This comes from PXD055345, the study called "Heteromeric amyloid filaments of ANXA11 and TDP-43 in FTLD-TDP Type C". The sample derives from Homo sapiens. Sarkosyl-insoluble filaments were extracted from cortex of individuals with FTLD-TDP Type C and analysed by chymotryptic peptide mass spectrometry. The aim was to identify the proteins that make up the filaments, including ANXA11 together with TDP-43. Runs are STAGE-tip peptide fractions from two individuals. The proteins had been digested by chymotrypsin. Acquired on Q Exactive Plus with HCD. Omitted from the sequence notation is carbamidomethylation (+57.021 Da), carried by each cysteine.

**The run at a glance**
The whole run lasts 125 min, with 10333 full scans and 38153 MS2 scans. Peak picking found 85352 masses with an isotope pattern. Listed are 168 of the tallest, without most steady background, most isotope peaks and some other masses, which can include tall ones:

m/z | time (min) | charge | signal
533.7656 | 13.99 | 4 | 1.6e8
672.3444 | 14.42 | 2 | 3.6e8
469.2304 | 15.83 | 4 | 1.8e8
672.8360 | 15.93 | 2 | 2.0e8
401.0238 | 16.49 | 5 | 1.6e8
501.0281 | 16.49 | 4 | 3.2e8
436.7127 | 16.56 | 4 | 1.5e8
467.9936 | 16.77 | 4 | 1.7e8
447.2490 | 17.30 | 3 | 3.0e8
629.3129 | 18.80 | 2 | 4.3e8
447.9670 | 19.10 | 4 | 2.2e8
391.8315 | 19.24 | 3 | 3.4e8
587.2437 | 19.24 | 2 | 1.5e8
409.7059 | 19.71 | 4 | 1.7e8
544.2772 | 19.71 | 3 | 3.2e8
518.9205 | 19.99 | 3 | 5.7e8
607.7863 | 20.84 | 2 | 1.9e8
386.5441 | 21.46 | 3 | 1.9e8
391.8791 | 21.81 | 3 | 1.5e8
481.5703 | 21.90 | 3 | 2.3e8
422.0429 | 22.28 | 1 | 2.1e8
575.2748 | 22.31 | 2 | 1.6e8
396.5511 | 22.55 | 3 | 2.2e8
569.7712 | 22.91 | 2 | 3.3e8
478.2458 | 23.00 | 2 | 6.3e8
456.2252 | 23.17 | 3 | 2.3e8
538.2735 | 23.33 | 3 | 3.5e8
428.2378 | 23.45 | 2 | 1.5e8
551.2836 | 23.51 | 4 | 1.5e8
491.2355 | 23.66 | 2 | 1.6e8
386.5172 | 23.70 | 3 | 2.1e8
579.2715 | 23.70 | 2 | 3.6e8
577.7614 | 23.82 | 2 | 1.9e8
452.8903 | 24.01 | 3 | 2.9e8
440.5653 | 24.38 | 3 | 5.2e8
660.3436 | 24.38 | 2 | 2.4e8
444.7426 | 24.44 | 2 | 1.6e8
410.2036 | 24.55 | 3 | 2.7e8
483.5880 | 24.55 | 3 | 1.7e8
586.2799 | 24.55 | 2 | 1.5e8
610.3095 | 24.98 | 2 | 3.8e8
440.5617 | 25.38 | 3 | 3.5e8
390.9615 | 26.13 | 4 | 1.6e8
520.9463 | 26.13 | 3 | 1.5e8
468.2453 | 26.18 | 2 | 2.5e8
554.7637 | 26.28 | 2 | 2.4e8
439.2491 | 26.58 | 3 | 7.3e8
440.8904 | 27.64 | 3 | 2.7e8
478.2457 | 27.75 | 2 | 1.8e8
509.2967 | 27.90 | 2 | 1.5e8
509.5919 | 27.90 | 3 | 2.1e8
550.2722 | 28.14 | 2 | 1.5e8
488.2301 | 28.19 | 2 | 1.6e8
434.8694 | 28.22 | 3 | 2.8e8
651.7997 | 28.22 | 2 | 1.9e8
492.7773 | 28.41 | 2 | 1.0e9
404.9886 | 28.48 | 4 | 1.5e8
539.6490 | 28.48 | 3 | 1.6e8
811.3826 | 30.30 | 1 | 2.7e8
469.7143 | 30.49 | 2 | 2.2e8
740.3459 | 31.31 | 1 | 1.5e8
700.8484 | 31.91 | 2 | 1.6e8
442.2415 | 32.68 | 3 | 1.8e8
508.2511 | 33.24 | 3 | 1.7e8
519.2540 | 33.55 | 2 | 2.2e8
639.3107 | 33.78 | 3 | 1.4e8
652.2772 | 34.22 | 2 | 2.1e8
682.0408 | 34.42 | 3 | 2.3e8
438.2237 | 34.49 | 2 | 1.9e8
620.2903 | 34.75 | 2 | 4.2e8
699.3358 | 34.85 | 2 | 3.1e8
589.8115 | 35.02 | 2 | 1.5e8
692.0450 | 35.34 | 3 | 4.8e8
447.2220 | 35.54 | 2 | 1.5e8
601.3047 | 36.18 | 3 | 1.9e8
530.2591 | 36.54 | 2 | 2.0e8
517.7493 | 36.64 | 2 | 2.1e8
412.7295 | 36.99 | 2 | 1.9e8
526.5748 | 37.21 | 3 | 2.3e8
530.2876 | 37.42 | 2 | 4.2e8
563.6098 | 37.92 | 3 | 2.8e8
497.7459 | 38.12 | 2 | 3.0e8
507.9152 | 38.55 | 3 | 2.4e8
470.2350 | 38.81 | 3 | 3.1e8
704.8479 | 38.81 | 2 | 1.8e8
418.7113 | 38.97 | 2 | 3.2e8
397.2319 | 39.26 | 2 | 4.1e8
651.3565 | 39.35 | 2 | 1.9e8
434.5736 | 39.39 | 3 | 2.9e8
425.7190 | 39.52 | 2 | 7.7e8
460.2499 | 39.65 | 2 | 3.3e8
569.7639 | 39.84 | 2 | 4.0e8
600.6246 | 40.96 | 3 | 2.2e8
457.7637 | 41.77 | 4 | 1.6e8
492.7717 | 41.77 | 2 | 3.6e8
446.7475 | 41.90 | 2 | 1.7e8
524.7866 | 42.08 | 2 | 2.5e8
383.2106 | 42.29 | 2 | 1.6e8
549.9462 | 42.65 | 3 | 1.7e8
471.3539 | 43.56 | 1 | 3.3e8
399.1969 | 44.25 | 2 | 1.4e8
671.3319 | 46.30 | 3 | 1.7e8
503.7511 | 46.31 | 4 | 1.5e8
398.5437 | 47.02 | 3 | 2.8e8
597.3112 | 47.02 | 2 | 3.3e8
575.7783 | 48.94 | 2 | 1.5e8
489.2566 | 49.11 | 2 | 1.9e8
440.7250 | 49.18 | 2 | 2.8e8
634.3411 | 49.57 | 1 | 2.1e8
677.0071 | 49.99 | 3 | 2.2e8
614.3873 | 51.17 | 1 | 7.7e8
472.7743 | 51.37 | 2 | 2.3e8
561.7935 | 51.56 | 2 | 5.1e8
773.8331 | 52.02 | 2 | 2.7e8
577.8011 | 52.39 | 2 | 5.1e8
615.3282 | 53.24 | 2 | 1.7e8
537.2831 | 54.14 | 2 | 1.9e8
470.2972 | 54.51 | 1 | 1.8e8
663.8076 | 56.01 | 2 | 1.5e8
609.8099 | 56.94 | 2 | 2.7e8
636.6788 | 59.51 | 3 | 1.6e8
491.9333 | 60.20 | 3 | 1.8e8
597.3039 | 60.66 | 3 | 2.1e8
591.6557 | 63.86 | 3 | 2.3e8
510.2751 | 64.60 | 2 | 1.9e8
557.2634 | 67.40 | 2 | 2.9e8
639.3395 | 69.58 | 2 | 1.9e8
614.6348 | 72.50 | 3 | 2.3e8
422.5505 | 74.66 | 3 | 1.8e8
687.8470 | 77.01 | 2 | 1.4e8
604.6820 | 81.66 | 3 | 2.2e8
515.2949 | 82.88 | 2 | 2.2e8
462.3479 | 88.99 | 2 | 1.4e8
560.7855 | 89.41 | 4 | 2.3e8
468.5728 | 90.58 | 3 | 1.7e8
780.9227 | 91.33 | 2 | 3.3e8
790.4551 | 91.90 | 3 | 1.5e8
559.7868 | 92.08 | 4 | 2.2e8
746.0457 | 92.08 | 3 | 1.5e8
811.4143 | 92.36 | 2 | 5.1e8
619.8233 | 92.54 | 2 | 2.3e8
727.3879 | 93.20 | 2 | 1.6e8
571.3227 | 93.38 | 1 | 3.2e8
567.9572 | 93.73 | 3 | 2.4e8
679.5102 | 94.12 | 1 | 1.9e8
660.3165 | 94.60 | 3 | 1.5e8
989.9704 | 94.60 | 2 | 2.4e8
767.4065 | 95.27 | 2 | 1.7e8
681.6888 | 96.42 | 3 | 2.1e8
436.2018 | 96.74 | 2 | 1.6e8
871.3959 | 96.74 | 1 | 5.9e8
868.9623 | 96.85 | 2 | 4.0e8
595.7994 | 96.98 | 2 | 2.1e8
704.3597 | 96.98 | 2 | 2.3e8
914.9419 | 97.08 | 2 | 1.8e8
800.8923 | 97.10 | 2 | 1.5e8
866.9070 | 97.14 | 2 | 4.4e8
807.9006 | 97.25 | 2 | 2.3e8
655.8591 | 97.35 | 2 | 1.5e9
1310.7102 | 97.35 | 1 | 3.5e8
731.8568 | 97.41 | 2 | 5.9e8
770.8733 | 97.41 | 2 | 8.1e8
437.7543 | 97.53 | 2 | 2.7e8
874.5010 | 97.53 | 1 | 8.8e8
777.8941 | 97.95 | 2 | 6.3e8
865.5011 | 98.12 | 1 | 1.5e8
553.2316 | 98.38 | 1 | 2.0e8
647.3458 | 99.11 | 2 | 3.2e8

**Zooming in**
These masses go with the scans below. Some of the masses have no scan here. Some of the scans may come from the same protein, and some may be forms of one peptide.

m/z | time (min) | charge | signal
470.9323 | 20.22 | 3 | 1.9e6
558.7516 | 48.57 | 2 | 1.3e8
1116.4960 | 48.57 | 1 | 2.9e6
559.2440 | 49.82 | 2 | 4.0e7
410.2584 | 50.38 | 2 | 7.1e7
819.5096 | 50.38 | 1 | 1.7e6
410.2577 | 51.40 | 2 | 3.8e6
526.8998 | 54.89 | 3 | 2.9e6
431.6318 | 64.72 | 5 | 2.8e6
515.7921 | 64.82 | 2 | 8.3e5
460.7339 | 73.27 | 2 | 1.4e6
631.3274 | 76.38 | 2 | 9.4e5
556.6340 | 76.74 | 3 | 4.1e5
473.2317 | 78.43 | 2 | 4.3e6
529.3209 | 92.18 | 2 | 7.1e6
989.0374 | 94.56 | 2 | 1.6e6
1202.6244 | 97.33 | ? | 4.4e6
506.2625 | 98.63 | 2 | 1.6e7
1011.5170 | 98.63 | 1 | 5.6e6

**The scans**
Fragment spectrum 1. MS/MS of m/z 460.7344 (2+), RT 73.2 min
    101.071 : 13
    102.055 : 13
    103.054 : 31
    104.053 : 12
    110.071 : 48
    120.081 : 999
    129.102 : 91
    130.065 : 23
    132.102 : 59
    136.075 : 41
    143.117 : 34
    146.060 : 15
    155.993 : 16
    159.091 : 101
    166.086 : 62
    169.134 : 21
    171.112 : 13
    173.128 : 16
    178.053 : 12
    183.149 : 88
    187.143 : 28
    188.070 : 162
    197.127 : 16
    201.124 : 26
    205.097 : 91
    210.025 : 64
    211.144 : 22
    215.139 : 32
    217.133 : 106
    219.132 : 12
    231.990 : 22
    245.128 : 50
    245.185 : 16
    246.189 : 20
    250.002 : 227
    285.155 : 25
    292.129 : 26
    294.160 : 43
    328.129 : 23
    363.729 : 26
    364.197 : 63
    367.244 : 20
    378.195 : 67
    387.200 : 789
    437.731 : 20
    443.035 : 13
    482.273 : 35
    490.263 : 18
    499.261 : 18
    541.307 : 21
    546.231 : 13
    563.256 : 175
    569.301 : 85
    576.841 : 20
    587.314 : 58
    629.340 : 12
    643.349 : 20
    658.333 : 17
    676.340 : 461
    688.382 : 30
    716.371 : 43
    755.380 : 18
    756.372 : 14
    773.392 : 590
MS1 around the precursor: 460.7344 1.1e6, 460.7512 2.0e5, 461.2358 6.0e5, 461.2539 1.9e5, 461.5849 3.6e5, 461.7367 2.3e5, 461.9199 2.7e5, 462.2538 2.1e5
Identified fragments: 205.097 (y1 +W) | 292.129 (y2 +S) | 563.256 (y4 +RD) | 676.340 (y5 +I) | 773.392 (y6 +P) | 387.200 (y6^2) | 245.128 (b2 +FP) | 629.340 (b5 +IRD) | 716.371 (b6 +S) | 546.231 (y4-17) | 658.333 (y5-18) | 755.380 (y6-18) | 756.372 (y6-17) | 378.195 (y6-18^2) | 217.133 (a2) | 688.382 (a6) | 183.149 (int PI-28) | 211.144 (int PI) | 367.244 (int PIR) | 482.273 (int PIRD) | 569.301 (int PIRDS) | 120.081 (immonium F) | 159.091 (immonium W)
Rank 1: FPIRDSW [0.99]
Source protein: MICOS complex subunit MIC13 (MICOS13, Q5XKP0)

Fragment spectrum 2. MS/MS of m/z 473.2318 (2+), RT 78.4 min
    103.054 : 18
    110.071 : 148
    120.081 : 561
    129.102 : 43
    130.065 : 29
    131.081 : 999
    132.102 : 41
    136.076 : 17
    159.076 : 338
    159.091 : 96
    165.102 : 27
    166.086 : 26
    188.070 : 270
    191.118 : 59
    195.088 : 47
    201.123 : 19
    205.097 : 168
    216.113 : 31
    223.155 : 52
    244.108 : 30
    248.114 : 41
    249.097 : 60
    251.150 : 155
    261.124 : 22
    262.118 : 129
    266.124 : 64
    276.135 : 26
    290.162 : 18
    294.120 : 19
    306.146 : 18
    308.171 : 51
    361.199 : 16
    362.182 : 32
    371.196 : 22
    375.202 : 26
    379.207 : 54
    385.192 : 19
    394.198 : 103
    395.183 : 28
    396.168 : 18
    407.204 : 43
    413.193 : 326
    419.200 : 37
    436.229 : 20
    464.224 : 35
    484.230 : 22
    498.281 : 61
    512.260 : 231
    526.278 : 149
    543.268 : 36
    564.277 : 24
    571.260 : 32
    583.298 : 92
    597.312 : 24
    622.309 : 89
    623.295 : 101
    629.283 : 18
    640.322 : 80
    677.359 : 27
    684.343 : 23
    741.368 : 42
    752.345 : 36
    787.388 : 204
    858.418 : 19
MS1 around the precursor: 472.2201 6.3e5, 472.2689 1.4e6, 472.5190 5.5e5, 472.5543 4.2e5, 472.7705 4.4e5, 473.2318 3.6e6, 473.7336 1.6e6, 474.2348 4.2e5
Identified fragments: 205.097 (y1 +W) | 262.118 (y2 +G) | 375.202 (y3 +L) | 512.260 (y4 +H) | 640.322 (y5 +Q) | 787.388 (y6 +F) | 394.198 (y6^2) | 858.418 (y7 +A) | 159.076 (b2 +SA) | 306.146 (b3 +F) | 571.260 (b5 +QH) | 684.343 (b6 +L) | 741.368 (b7 +G) | 244.108 (y2-18) | 623.295 (y5-17) | 362.182 (b7-18^2) | 131.081 (a2) | 543.268 (a5) | 464.224 (parent-18^2) | 223.155 (int HL-28) | 251.150 (int HL) | 266.124 (int QH) | 276.135 (int FQ) | 308.171 (int HLG) | 379.207 (int QHL) | 413.193 (int FQH) | 436.229 (int QHLG) | 484.230 (int AFQH) | 526.278 (int FQHL) | 110.071 (immonium H) | 120.081 (immonium F) | 159.091 (immonium W)
Rank 1: SAFQHLGW [0.99]
Source protein: Glutathione S-transferase 3, mitochondrial (MGST3, O14880)

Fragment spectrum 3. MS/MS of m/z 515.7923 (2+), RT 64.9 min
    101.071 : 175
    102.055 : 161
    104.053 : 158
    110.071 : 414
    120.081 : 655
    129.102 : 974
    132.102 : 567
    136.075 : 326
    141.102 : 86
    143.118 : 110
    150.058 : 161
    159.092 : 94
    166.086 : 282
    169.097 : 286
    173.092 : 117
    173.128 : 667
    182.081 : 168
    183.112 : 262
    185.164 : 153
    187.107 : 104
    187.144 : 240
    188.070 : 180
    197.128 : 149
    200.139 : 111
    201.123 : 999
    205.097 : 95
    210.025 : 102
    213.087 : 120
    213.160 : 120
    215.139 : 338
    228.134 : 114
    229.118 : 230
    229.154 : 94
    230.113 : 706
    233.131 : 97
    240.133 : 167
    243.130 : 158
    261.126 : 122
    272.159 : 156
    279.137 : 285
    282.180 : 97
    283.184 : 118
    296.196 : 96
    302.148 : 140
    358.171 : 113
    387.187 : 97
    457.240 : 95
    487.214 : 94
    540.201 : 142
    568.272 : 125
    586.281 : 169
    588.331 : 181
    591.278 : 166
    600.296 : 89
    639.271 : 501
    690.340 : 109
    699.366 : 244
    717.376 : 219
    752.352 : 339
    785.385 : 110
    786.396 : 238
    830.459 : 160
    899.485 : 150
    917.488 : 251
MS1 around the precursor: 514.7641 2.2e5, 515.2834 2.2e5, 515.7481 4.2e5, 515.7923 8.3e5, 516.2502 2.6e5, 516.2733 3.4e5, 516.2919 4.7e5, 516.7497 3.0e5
Identified fragments: 132.102 (y1 +L) | 588.331 (y5) | 717.376 (y6 +E) | 830.459 (y7 +I) | 917.488 (y8 +S) | 201.123 (b2 +IS) | 899.485 (b8) | 213.160 (y2-18) | 699.366 (y6-18) | 183.112 (b2-18) | 296.196 (b3-18) | 173.128 (a2) | 358.171 (int DNK) | 457.240 (int DNKV) | 487.214 (int EDNK) | 102.055 (immonium E)
Rank 1: ISIEDNKVL [0.95]
Source protein: Mitochondrial tRNA-specific 2-thiouridylase 1 (TRMU, O75648)

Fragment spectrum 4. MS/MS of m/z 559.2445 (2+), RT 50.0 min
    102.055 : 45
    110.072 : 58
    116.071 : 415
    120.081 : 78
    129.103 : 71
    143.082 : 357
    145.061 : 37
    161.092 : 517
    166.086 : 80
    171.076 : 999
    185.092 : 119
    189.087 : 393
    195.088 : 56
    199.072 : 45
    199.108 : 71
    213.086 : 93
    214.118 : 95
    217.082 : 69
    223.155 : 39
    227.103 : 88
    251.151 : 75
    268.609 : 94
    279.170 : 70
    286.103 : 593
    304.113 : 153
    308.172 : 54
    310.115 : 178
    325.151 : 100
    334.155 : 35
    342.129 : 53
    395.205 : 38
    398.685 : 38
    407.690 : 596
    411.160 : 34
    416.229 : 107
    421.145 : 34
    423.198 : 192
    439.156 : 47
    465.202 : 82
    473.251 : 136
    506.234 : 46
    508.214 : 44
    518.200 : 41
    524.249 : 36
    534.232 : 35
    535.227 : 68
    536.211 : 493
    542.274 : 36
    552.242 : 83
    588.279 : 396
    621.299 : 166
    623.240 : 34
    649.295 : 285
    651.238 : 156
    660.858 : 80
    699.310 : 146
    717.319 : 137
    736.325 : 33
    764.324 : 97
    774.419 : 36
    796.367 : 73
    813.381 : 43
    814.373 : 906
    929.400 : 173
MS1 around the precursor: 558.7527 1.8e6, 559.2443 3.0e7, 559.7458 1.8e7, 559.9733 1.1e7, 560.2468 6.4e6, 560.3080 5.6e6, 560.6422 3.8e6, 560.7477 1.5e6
Identified fragments: 166.086 (y1 +F) | 279.170 (y2 +I) | 416.229 (y3 +H) | 473.251 (y4 +G) | 588.279 (y5 +N[Deamidated]) | 717.319 (y6 +E) | 814.373 (y7 +P) | 407.690 (y7^2) | 929.400 (y8 +D) | 465.202 (y8^2) | 189.087 (b2 +ST) | 304.113 (b3 +D) | 699.310 (y6-18) | 796.367 (y7-18) | 398.685 (y7-18^2) | 171.076 (b2-18) | 286.103 (b3-18) | 411.160 (b8-18^2) | 161.092 (a2) | 185.092 (int DP-28) | 195.088 (int GH) | 199.072 (int TD-18) | 199.108 (int PE-28) | 213.086 (int DP) | 217.082 (int TD) | 223.155 (int HI-28) | 227.103 (int PE) | 251.151 (int HI) | 308.172 (int GHI) | 310.115 (int N[Deamidated]GH) | 342.129 (int DPE) | 423.198 (int N[Deamidated]GHI) | 439.156 (int EN[Deamidated]GH) | 536.211 (int PEN[Deamidated]GH) | 649.295 (int PEN[Deamidated]GHI) | 102.055 (immonium E) | 110.072 (immonium H) | 120.081 (immonium F)
Rank 1: STDPEN[Deamidated]GHIF [0.99]
Source protein: Glutathione S-transferase 3, mitochondrial (MGST3, O14880)

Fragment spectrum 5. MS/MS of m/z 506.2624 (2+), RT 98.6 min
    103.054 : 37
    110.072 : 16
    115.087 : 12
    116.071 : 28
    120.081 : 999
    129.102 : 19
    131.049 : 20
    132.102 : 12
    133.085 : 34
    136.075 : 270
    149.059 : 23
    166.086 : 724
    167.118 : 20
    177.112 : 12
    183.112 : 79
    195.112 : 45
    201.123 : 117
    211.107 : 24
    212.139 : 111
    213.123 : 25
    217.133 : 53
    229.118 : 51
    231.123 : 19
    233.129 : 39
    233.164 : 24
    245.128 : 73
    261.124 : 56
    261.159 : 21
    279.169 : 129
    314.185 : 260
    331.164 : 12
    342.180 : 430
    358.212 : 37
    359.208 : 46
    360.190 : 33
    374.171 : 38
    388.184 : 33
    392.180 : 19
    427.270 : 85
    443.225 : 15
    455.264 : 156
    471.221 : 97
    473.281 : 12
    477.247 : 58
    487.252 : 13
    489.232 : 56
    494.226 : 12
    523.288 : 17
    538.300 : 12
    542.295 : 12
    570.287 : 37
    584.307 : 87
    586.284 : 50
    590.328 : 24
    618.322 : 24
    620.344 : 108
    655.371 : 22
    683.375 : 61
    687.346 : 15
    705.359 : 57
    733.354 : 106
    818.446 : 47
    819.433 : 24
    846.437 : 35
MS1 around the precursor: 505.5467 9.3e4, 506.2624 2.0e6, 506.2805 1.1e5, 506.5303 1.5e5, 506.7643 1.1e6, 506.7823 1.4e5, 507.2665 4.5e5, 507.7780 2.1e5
Identified fragments: 166.086 (y1 +F) | 279.169 (y2 +L) | 523.288 (y4 +PF) | 620.344 (y5 +P) | 229.118 (b2 +EV) | 392.180 (b3 +Y) | 489.232 (b4 +P) | 586.284 (b5 +P) | 733.354 (b6 +F) | 846.437 (b7 +L) | 261.159 (y2-18) | 211.107 (b2-18) | 374.171 (b3-18) | 471.221 (b4-18) | 201.123 (a2) | 705.359 (a6) | 818.446 (a7) | 167.118 (int PP-28) | 195.112 (int PP) | 217.133 (int PF-28) | 233.129 (int YP-28) | 245.128 (int PF) | 261.124 (int YP) | 342.180 (int PPF) | 358.212 (int PFL) | 360.190 (int VYP) | 455.264 (int PPFL) | 120.081 (immonium F) | 136.075 (immonium Y)
Rank 1: EVYPPFLF [0.99]
Source protein: Glutathione S-transferase 3, mitochondrial (MGST3, O14880)

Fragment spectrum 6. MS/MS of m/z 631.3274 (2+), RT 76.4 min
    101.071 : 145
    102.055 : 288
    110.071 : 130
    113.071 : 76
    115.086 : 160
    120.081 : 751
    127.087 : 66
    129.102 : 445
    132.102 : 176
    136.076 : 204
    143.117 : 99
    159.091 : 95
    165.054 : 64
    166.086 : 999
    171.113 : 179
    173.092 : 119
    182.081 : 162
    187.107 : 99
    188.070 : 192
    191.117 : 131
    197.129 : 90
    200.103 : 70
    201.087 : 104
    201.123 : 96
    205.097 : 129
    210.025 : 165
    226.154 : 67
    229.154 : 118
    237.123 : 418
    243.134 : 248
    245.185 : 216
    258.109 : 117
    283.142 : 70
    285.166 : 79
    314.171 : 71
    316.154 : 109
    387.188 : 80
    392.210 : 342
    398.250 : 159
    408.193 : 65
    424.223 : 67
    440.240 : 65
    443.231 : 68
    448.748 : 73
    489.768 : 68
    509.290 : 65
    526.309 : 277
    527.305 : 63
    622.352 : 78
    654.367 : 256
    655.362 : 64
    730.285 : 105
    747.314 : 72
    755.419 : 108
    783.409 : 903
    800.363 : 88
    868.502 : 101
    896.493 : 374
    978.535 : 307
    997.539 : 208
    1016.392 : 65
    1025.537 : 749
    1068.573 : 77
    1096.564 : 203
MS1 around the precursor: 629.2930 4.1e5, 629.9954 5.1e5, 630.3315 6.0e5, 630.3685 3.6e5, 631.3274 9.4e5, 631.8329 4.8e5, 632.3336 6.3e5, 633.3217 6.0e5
Identified fragments: 166.086 (y1 +F) | 237.123 (y2 +A) | 285.166 (b2 +RQ) | 398.250 (b3 +L) | 526.309 (b4 +Q) | 654.367 (b5 +Q) | 783.409 (b6 +E) | 392.210 (b6^2) | 896.493 (b7 +L) | 448.748 (b7^2) | 1025.537 (b8 +E) | 1096.564 (b9 +A) | 440.240 (b7-17^2) | 755.419 (a6) | 868.502 (a7) | 997.539 (a8) | 1068.573 (a9) | 173.092 (int EA-28) | 201.087 (int EA) | 243.134 (int EL) | 258.109 (int QE) | 314.171 (int LEA) | 101.071 (immonium Q) | 102.055 (immonium E) | 120.081 (immonium F)
Rank 1: RQLQQELEAF [0.99]
Source protein: Tyrosine-protein phosphatase non-receptor type 23 (PTPN23, Q9H3S7)

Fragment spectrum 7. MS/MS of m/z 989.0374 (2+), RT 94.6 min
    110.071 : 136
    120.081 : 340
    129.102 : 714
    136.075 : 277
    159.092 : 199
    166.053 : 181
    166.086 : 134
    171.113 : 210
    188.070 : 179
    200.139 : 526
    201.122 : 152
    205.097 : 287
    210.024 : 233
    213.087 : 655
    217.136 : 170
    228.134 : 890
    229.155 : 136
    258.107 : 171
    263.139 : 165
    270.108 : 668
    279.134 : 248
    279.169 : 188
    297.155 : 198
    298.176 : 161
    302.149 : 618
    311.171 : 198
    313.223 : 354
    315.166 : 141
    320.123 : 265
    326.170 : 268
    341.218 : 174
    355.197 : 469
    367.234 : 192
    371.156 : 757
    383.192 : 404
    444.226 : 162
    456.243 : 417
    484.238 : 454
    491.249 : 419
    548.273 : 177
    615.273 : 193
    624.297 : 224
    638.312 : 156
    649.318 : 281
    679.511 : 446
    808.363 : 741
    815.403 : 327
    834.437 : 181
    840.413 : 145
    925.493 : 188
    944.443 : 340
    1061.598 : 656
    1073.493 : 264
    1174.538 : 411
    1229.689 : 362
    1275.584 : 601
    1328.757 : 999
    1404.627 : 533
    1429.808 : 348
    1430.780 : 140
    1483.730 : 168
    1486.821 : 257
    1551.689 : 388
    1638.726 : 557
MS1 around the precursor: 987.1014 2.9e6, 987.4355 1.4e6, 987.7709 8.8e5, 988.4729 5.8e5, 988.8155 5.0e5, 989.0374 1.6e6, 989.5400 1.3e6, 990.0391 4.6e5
Identified fragments: 166.086 (y1 +F) | 279.169 (y2 +I) | 491.249 (y4 +PD) | 548.273 (y5 +G) | 649.318 (y6 +T) | 1061.598 (b10) | 1229.689 (b12 +PA) | 1328.757 (b13 +V) | 1429.808 (b14 +T) | 1486.821 (b15 +G) | 120.081 (immonium F)
Rank 1: VKPLPVNPTDPAVTGPDIF [0.90]
Source protein: Tyrosine-protein phosphatase non-receptor type 23 (PTPN23, Q9H3S7)

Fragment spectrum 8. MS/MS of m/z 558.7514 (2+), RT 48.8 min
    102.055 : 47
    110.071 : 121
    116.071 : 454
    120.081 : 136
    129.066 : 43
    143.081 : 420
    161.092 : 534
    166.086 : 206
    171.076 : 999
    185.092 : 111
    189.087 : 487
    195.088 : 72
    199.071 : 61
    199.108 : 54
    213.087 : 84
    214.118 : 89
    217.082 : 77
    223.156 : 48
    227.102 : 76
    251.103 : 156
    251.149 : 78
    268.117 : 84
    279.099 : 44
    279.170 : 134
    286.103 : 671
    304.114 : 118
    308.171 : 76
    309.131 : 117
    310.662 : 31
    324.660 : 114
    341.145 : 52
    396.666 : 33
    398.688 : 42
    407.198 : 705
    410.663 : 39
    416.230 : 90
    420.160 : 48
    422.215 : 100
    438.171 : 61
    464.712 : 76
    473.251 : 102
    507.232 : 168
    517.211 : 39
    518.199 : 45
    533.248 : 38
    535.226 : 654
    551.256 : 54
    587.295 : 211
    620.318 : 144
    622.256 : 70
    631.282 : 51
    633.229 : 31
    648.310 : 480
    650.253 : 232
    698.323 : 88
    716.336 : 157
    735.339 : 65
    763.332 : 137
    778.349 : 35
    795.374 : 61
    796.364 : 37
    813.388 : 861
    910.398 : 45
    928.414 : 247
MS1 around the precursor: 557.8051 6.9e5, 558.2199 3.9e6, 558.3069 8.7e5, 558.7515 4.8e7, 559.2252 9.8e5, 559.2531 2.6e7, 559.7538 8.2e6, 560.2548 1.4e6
Compared with scan 4, the neutral mass is about 0.99 Da lighter. The peaks in common include scan 4's b2, b3, y1, y2, y3 and y4. Shifted by that mass, divided by the ion's charge: scan 4's y5 to 587.295, y6 to 716.336, y7 to 813.388, y7^2 to 407.198, y8 to 928.414.
Identified fragments: 166.086 (y1 +F) | 279.170 (y2 +I) | 416.230 (y3 +H) | 473.251 (y4 +G) | 587.295 (y5 +N) | 716.336 (y6 +E) | 813.388 (y7 +P) | 407.198 (y7^2) | 928.414 (y8 +D) | 464.712 (y8^2) | 189.087 (b2 +ST) | 304.114 (b3 +D) | 698.323 (y6-18) | 795.374 (y7-18) | 796.364 (y7-17) | 398.688 (y7-17^2) | 910.398 (y8-18) | 171.076 (b2-18) | 286.103 (b3-18) | 410.663 (b8-18^2) | 161.092 (a2) | 185.092 (int DP-28) | 195.088 (int GH) | 199.071 (int TD-18) | 199.108 (int PE-28) | 213.087 (int DP) | 217.082 (int TD) | 223.156 (int HI-28) | 227.102 (int PE) | 251.149 (int HI) | 308.171 (int GHI) | 309.131 (int NGH) | 341.145 (int PEN) | 422.215 (int NGHI) | 438.171 (int ENGH) | 535.226 (int PENGH) | 648.310 (int PENGHI) | 102.055 (immonium E) | 110.071 (immonium H) | 120.081 (immonium F)
Rank 1: STDPENGHIF [0.99]
Source protein: Glutathione S-transferase 3, mitochondrial (MGST3, O14880)

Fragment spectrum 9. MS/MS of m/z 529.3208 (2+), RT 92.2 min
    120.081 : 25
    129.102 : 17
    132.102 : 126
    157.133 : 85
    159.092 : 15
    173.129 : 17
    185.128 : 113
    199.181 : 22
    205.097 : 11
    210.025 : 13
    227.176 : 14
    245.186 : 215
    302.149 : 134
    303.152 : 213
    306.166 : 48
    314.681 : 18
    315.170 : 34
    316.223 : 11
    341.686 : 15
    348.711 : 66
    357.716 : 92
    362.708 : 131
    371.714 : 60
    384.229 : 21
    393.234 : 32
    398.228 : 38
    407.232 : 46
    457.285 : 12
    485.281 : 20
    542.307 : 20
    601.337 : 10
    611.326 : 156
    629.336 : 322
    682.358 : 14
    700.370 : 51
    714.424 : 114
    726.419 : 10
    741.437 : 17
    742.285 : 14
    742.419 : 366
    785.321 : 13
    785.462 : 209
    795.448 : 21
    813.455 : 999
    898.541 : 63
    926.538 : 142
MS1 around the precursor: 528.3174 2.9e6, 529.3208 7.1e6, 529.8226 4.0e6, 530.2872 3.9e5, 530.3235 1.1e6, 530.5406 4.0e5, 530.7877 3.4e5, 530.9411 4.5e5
Identified fragments: 132.102 (y1 +L) | 245.186 (y2 +L) | 316.223 (y3 +A) | 485.281 (b5) | 542.307 (b6 +G) | 629.336 (b7 +S) | 315.170 (b7^2) | 742.419 (b8 +I) | 371.714 (b8^2) | 813.455 (b9 +A) | 407.232 (b9^2) | 926.538 (b10 +L) | 227.176 (y2-18) | 611.326 (b7-18) | 306.166 (b7-18^2) | 362.708 (b8-18^2) | 795.448 (b9-18) | 398.228 (b9-18^2) | 457.285 (a5) | 601.337 (a7) | 714.424 (a8) | 785.462 (a9) | 898.541 (a10) | 157.133 (int AL-28) | 185.128 (int AL)
Rank 1: SRGALGSIALL [0.99]
Source protein: Glutathione S-transferase 3, mitochondrial (MGST3, O14880)

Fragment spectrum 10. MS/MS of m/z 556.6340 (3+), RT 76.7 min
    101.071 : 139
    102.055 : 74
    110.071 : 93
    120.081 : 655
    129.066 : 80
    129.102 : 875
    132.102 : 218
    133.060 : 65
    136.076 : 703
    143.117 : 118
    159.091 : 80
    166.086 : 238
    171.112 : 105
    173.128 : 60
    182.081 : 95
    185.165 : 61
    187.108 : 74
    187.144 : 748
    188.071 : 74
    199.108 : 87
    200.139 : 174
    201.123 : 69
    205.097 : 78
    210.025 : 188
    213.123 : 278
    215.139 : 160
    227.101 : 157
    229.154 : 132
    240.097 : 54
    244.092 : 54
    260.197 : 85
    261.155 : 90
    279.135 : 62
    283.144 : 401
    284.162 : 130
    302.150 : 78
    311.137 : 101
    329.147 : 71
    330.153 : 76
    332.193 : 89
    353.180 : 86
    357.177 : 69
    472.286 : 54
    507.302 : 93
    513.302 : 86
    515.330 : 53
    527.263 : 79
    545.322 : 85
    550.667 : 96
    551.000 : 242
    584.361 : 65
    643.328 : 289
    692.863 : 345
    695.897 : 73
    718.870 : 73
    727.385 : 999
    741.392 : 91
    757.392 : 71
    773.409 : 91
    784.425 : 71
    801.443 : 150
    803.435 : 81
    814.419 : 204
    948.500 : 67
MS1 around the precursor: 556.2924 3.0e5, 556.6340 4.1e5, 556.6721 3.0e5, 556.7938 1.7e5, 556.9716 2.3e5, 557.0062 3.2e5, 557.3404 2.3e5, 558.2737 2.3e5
Identified fragments: 205.097 (y1 +W) | 302.150 (y2 +P) | 757.392 (y6) | 814.419 (y7 +G) | 727.385 (y13^2) | 215.139 (b2 +TL) | 741.392 (b7) | 718.870 (y13-17^2) | 187.144 (a2) | 101.071 (immonium Q) | 102.055 (immonium E) | 159.091 (immonium W)
Rank 1: TLGQRANIGGLREPW [0.90]
Source protein: Mitochondrial tRNA-specific 2-thiouridylase 1 (TRMU, O75648)

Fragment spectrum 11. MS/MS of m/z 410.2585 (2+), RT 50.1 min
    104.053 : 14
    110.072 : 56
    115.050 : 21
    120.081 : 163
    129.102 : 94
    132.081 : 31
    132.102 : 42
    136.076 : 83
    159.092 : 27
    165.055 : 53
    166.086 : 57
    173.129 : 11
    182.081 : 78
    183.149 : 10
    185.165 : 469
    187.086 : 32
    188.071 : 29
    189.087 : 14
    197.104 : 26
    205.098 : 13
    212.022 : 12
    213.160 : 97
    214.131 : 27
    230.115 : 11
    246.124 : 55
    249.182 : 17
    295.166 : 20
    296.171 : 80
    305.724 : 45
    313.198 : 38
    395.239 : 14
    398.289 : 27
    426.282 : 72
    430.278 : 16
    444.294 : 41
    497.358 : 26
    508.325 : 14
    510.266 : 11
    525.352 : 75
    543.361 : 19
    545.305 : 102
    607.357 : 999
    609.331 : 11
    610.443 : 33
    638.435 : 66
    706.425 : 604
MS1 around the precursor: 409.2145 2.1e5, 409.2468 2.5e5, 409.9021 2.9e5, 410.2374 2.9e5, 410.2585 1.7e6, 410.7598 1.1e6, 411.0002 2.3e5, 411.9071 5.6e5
Identified fragments: 182.081 (y1 +Y) | 295.166 (y2 +L) | 607.357 (y5 +GRV) | 706.425 (y6 +V) | 213.160 (b2 +IV) | 426.282 (b4 +GR) | 525.352 (b5 +V) | 638.435 (b6 +L) | 508.325 (b5-17) | 185.165 (a2) | 398.289 (a4) | 497.358 (a5) | 610.443 (a6) | 214.131 (int GR) | 313.198 (int VGR) | 136.076 (immonium Y)
Rank 1: IVGRVLY [0.90]
Source protein: Glutathione S-transferase 3, mitochondrial (MGST3, O14880)

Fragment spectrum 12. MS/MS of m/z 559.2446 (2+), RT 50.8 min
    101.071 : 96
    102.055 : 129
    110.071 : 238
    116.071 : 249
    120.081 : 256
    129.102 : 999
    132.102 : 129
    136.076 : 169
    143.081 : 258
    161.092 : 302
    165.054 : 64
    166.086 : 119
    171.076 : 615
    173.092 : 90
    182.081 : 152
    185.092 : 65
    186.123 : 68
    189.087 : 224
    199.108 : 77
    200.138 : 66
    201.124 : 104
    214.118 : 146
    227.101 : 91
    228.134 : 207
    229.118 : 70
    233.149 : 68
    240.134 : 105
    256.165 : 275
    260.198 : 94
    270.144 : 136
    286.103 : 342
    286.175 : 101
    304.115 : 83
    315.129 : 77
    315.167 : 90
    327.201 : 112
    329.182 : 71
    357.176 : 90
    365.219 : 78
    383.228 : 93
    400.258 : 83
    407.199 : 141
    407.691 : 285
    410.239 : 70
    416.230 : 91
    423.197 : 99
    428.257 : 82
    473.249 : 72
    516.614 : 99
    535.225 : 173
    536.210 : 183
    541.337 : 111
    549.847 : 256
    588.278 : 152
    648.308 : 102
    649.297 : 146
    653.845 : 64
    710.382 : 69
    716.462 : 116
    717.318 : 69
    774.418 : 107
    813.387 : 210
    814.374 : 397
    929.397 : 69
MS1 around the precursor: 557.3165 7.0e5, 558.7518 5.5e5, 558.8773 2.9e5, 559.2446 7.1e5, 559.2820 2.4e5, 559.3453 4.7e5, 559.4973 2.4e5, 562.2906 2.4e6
The same precursor as scan 4. The peaks in common include scan 4's y1, y3, y4, y5, y6, y7, y7^2 and y8.
Identified fragments: 166.086 (y1 +F) | 416.230 (y3 +HI) | 473.249 (y4 +G) | 588.278 (y5 +N[Deamidated]) | 717.318 (y6 +E) | 814.374 (y7 +P) | 407.691 (y7^2) | 929.397 (y8 +D) | 189.087 (b2 +ST) | 304.115 (b3 +D) | 171.076 (b2-18) | 286.103 (b3-18) | 161.092 (a2) | 423.197 (int N[Deamidated]GHI) | 536.210 (int PEN[Deamidated]GH) | 649.297 (int PEN[Deamidated]GHI) | 102.055 (immonium E) | 110.071 (immonium H) | 120.081 (immonium F)
Rank 1: STDPEN[Deamidated]GHIF [0.99]
Source protein: Glutathione S-transferase 3, mitochondrial (MGST3, O14880)

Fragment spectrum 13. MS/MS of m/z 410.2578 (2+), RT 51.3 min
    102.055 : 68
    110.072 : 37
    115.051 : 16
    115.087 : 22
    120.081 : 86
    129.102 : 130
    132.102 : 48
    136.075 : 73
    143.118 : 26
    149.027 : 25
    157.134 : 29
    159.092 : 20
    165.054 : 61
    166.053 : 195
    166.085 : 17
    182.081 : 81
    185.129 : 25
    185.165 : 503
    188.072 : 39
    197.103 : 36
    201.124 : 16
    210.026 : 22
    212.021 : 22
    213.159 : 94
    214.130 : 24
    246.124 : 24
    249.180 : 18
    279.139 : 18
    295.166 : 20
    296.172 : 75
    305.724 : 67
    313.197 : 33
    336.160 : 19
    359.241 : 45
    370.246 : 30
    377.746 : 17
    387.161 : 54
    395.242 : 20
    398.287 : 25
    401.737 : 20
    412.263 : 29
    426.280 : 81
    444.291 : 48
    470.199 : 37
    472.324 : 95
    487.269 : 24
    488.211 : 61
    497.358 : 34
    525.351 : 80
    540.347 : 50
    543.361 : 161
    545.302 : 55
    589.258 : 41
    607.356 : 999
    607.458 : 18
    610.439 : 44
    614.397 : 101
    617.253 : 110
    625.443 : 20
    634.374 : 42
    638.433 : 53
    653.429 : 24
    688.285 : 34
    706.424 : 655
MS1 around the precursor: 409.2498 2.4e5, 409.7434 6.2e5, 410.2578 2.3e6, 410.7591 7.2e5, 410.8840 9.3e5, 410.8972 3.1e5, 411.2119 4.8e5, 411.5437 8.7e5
Same precursor as scan 11. Shared peaks include scan 11's b2, b4, b5, b6, y1, y2, y5 and y6.
Identified fragments: 182.081 (y1 +Y) | 295.166 (y2 +L) | 607.356 (y5 +GRV) | 706.424 (y6 +V) | 213.159 (b2 +IV) | 426.280 (b4 +GR) | 525.351 (b5 +V) | 638.433 (b6 +L) | 185.165 (a2) | 398.287 (a4) | 497.358 (a5) | 610.439 (a6) | 214.130 (int GR) | 313.197 (int VGR) | 136.075 (immonium Y)
Rank 1: IVGRVLY [0.80]; else something unlisted [0.20]
Source protein: Glutathione S-transferase 3, mitochondrial (MGST3, O14880), if the peptide is right
Looks chimeric with: RDDTEAAIRAL/3 at m/z 410.89, with 132.102 (y1) | 359.241 (y3) | 387.161 (b3) | 472.324 (y4) | 488.211 (b4) | 543.361 (y5) | 614.397 (y6) | 617.253 (b5) | 688.285 (b6)

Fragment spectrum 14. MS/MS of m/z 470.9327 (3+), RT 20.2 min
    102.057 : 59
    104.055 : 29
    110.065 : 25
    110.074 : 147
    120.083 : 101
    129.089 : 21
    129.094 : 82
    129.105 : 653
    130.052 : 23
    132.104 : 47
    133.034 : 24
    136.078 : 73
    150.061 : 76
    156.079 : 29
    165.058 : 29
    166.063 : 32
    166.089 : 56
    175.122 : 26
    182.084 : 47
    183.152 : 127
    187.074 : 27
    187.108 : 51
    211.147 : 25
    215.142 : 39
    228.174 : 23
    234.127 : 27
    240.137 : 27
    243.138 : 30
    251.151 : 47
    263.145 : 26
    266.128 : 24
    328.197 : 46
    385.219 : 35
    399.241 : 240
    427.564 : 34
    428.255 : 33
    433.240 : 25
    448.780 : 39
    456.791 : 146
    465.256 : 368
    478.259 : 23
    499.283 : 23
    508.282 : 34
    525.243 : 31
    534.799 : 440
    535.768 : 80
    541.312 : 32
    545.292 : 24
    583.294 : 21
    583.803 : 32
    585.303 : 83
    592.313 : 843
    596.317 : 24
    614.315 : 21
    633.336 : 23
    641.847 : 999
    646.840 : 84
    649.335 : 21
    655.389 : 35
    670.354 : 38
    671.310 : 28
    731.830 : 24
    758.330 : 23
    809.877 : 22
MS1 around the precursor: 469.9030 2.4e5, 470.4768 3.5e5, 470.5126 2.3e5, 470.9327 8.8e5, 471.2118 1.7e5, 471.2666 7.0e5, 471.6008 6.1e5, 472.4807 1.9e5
Identified fragments: 132.104 (y1 +L) | 428.255 (y4 +PQA) | 399.241 (y7^2 +GRR) | 499.283 (y9^2 +AE) | 534.799 (y10^2 +A) | 592.313 (y11^2 +D) | 641.847 (y12^2 +V) | 228.174 (b2 +KV) | 243.138 (b5^2 +DAA) | 614.315 (b6 +E) | 583.803 (y11-17^2) | 633.336 (y12-17^2) | 211.147 (b2-17) | 596.317 (b11-17^2) | 465.256 (parent-17^3)
Rank 1: KVDAAEGRRPQAL [0.99]
Source protein: Tyrosine-protein phosphatase non-receptor type 23 (PTPN23, Q9H3S7)

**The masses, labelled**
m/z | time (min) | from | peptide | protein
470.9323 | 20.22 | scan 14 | KVDAAEGRRPQAL | PTPN23
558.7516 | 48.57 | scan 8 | STDPENGHIF | MGST3
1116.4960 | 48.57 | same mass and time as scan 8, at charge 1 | STDPENGHIF | MGST3
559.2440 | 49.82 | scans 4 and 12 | STDPEN[Deamidated]GHIF | MGST3
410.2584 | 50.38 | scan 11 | IVGRVLY | MGST3
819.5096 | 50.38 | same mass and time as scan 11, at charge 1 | IVGRVLY | MGST3
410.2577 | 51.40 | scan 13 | IVGRVLY (uncertain) | MGST3, if the peptide is right
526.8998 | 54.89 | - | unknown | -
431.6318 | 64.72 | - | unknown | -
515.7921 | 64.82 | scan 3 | ISIEDNKVL | TRMU
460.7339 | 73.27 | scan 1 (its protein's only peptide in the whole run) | FPIRDSW | MICOS13 (rests on one peptide)
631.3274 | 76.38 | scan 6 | RQLQQELEAF | PTPN23
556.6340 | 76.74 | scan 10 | TLGQRANIGGLREPW | TRMU
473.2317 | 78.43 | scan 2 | SAFQHLGW | MGST3
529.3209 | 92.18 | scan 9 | SRGALGSIALL | MGST3
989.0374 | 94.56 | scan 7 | VKPLPVNPTDPAVTGPDIF | PTPN23
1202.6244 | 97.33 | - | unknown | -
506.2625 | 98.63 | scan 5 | EVYPPFLF | MGST3
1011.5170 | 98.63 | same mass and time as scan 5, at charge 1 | EVYPPFLF | MGST3

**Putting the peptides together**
- Scans 2, 4, 5, 8, 9, 11 and 12: 5 peptides of Glutathione S-transferase 3, mitochondrial (MGST3, O14880). These scans cover residues 45-54, 66-73, 94-100, 113-123 and 132-139 of its 152 residues. Scan 13 may belong here too.
- Scans 3 and 10: 2 peptides of Mitochondrial tRNA-specific 2-thiouridylase 1 (TRMU, O75648). These scans cover residues 245-253 and 263-277 of its 421 residues.
- Scans 6, 7 and 14: 3 peptides of Tyrosine-protein phosphatase non-receptor type 23 (PTPN23, Q9H3S7). These scans cover residues 339-357, 1145-1157 and 1172-1181 of its 1636 residues.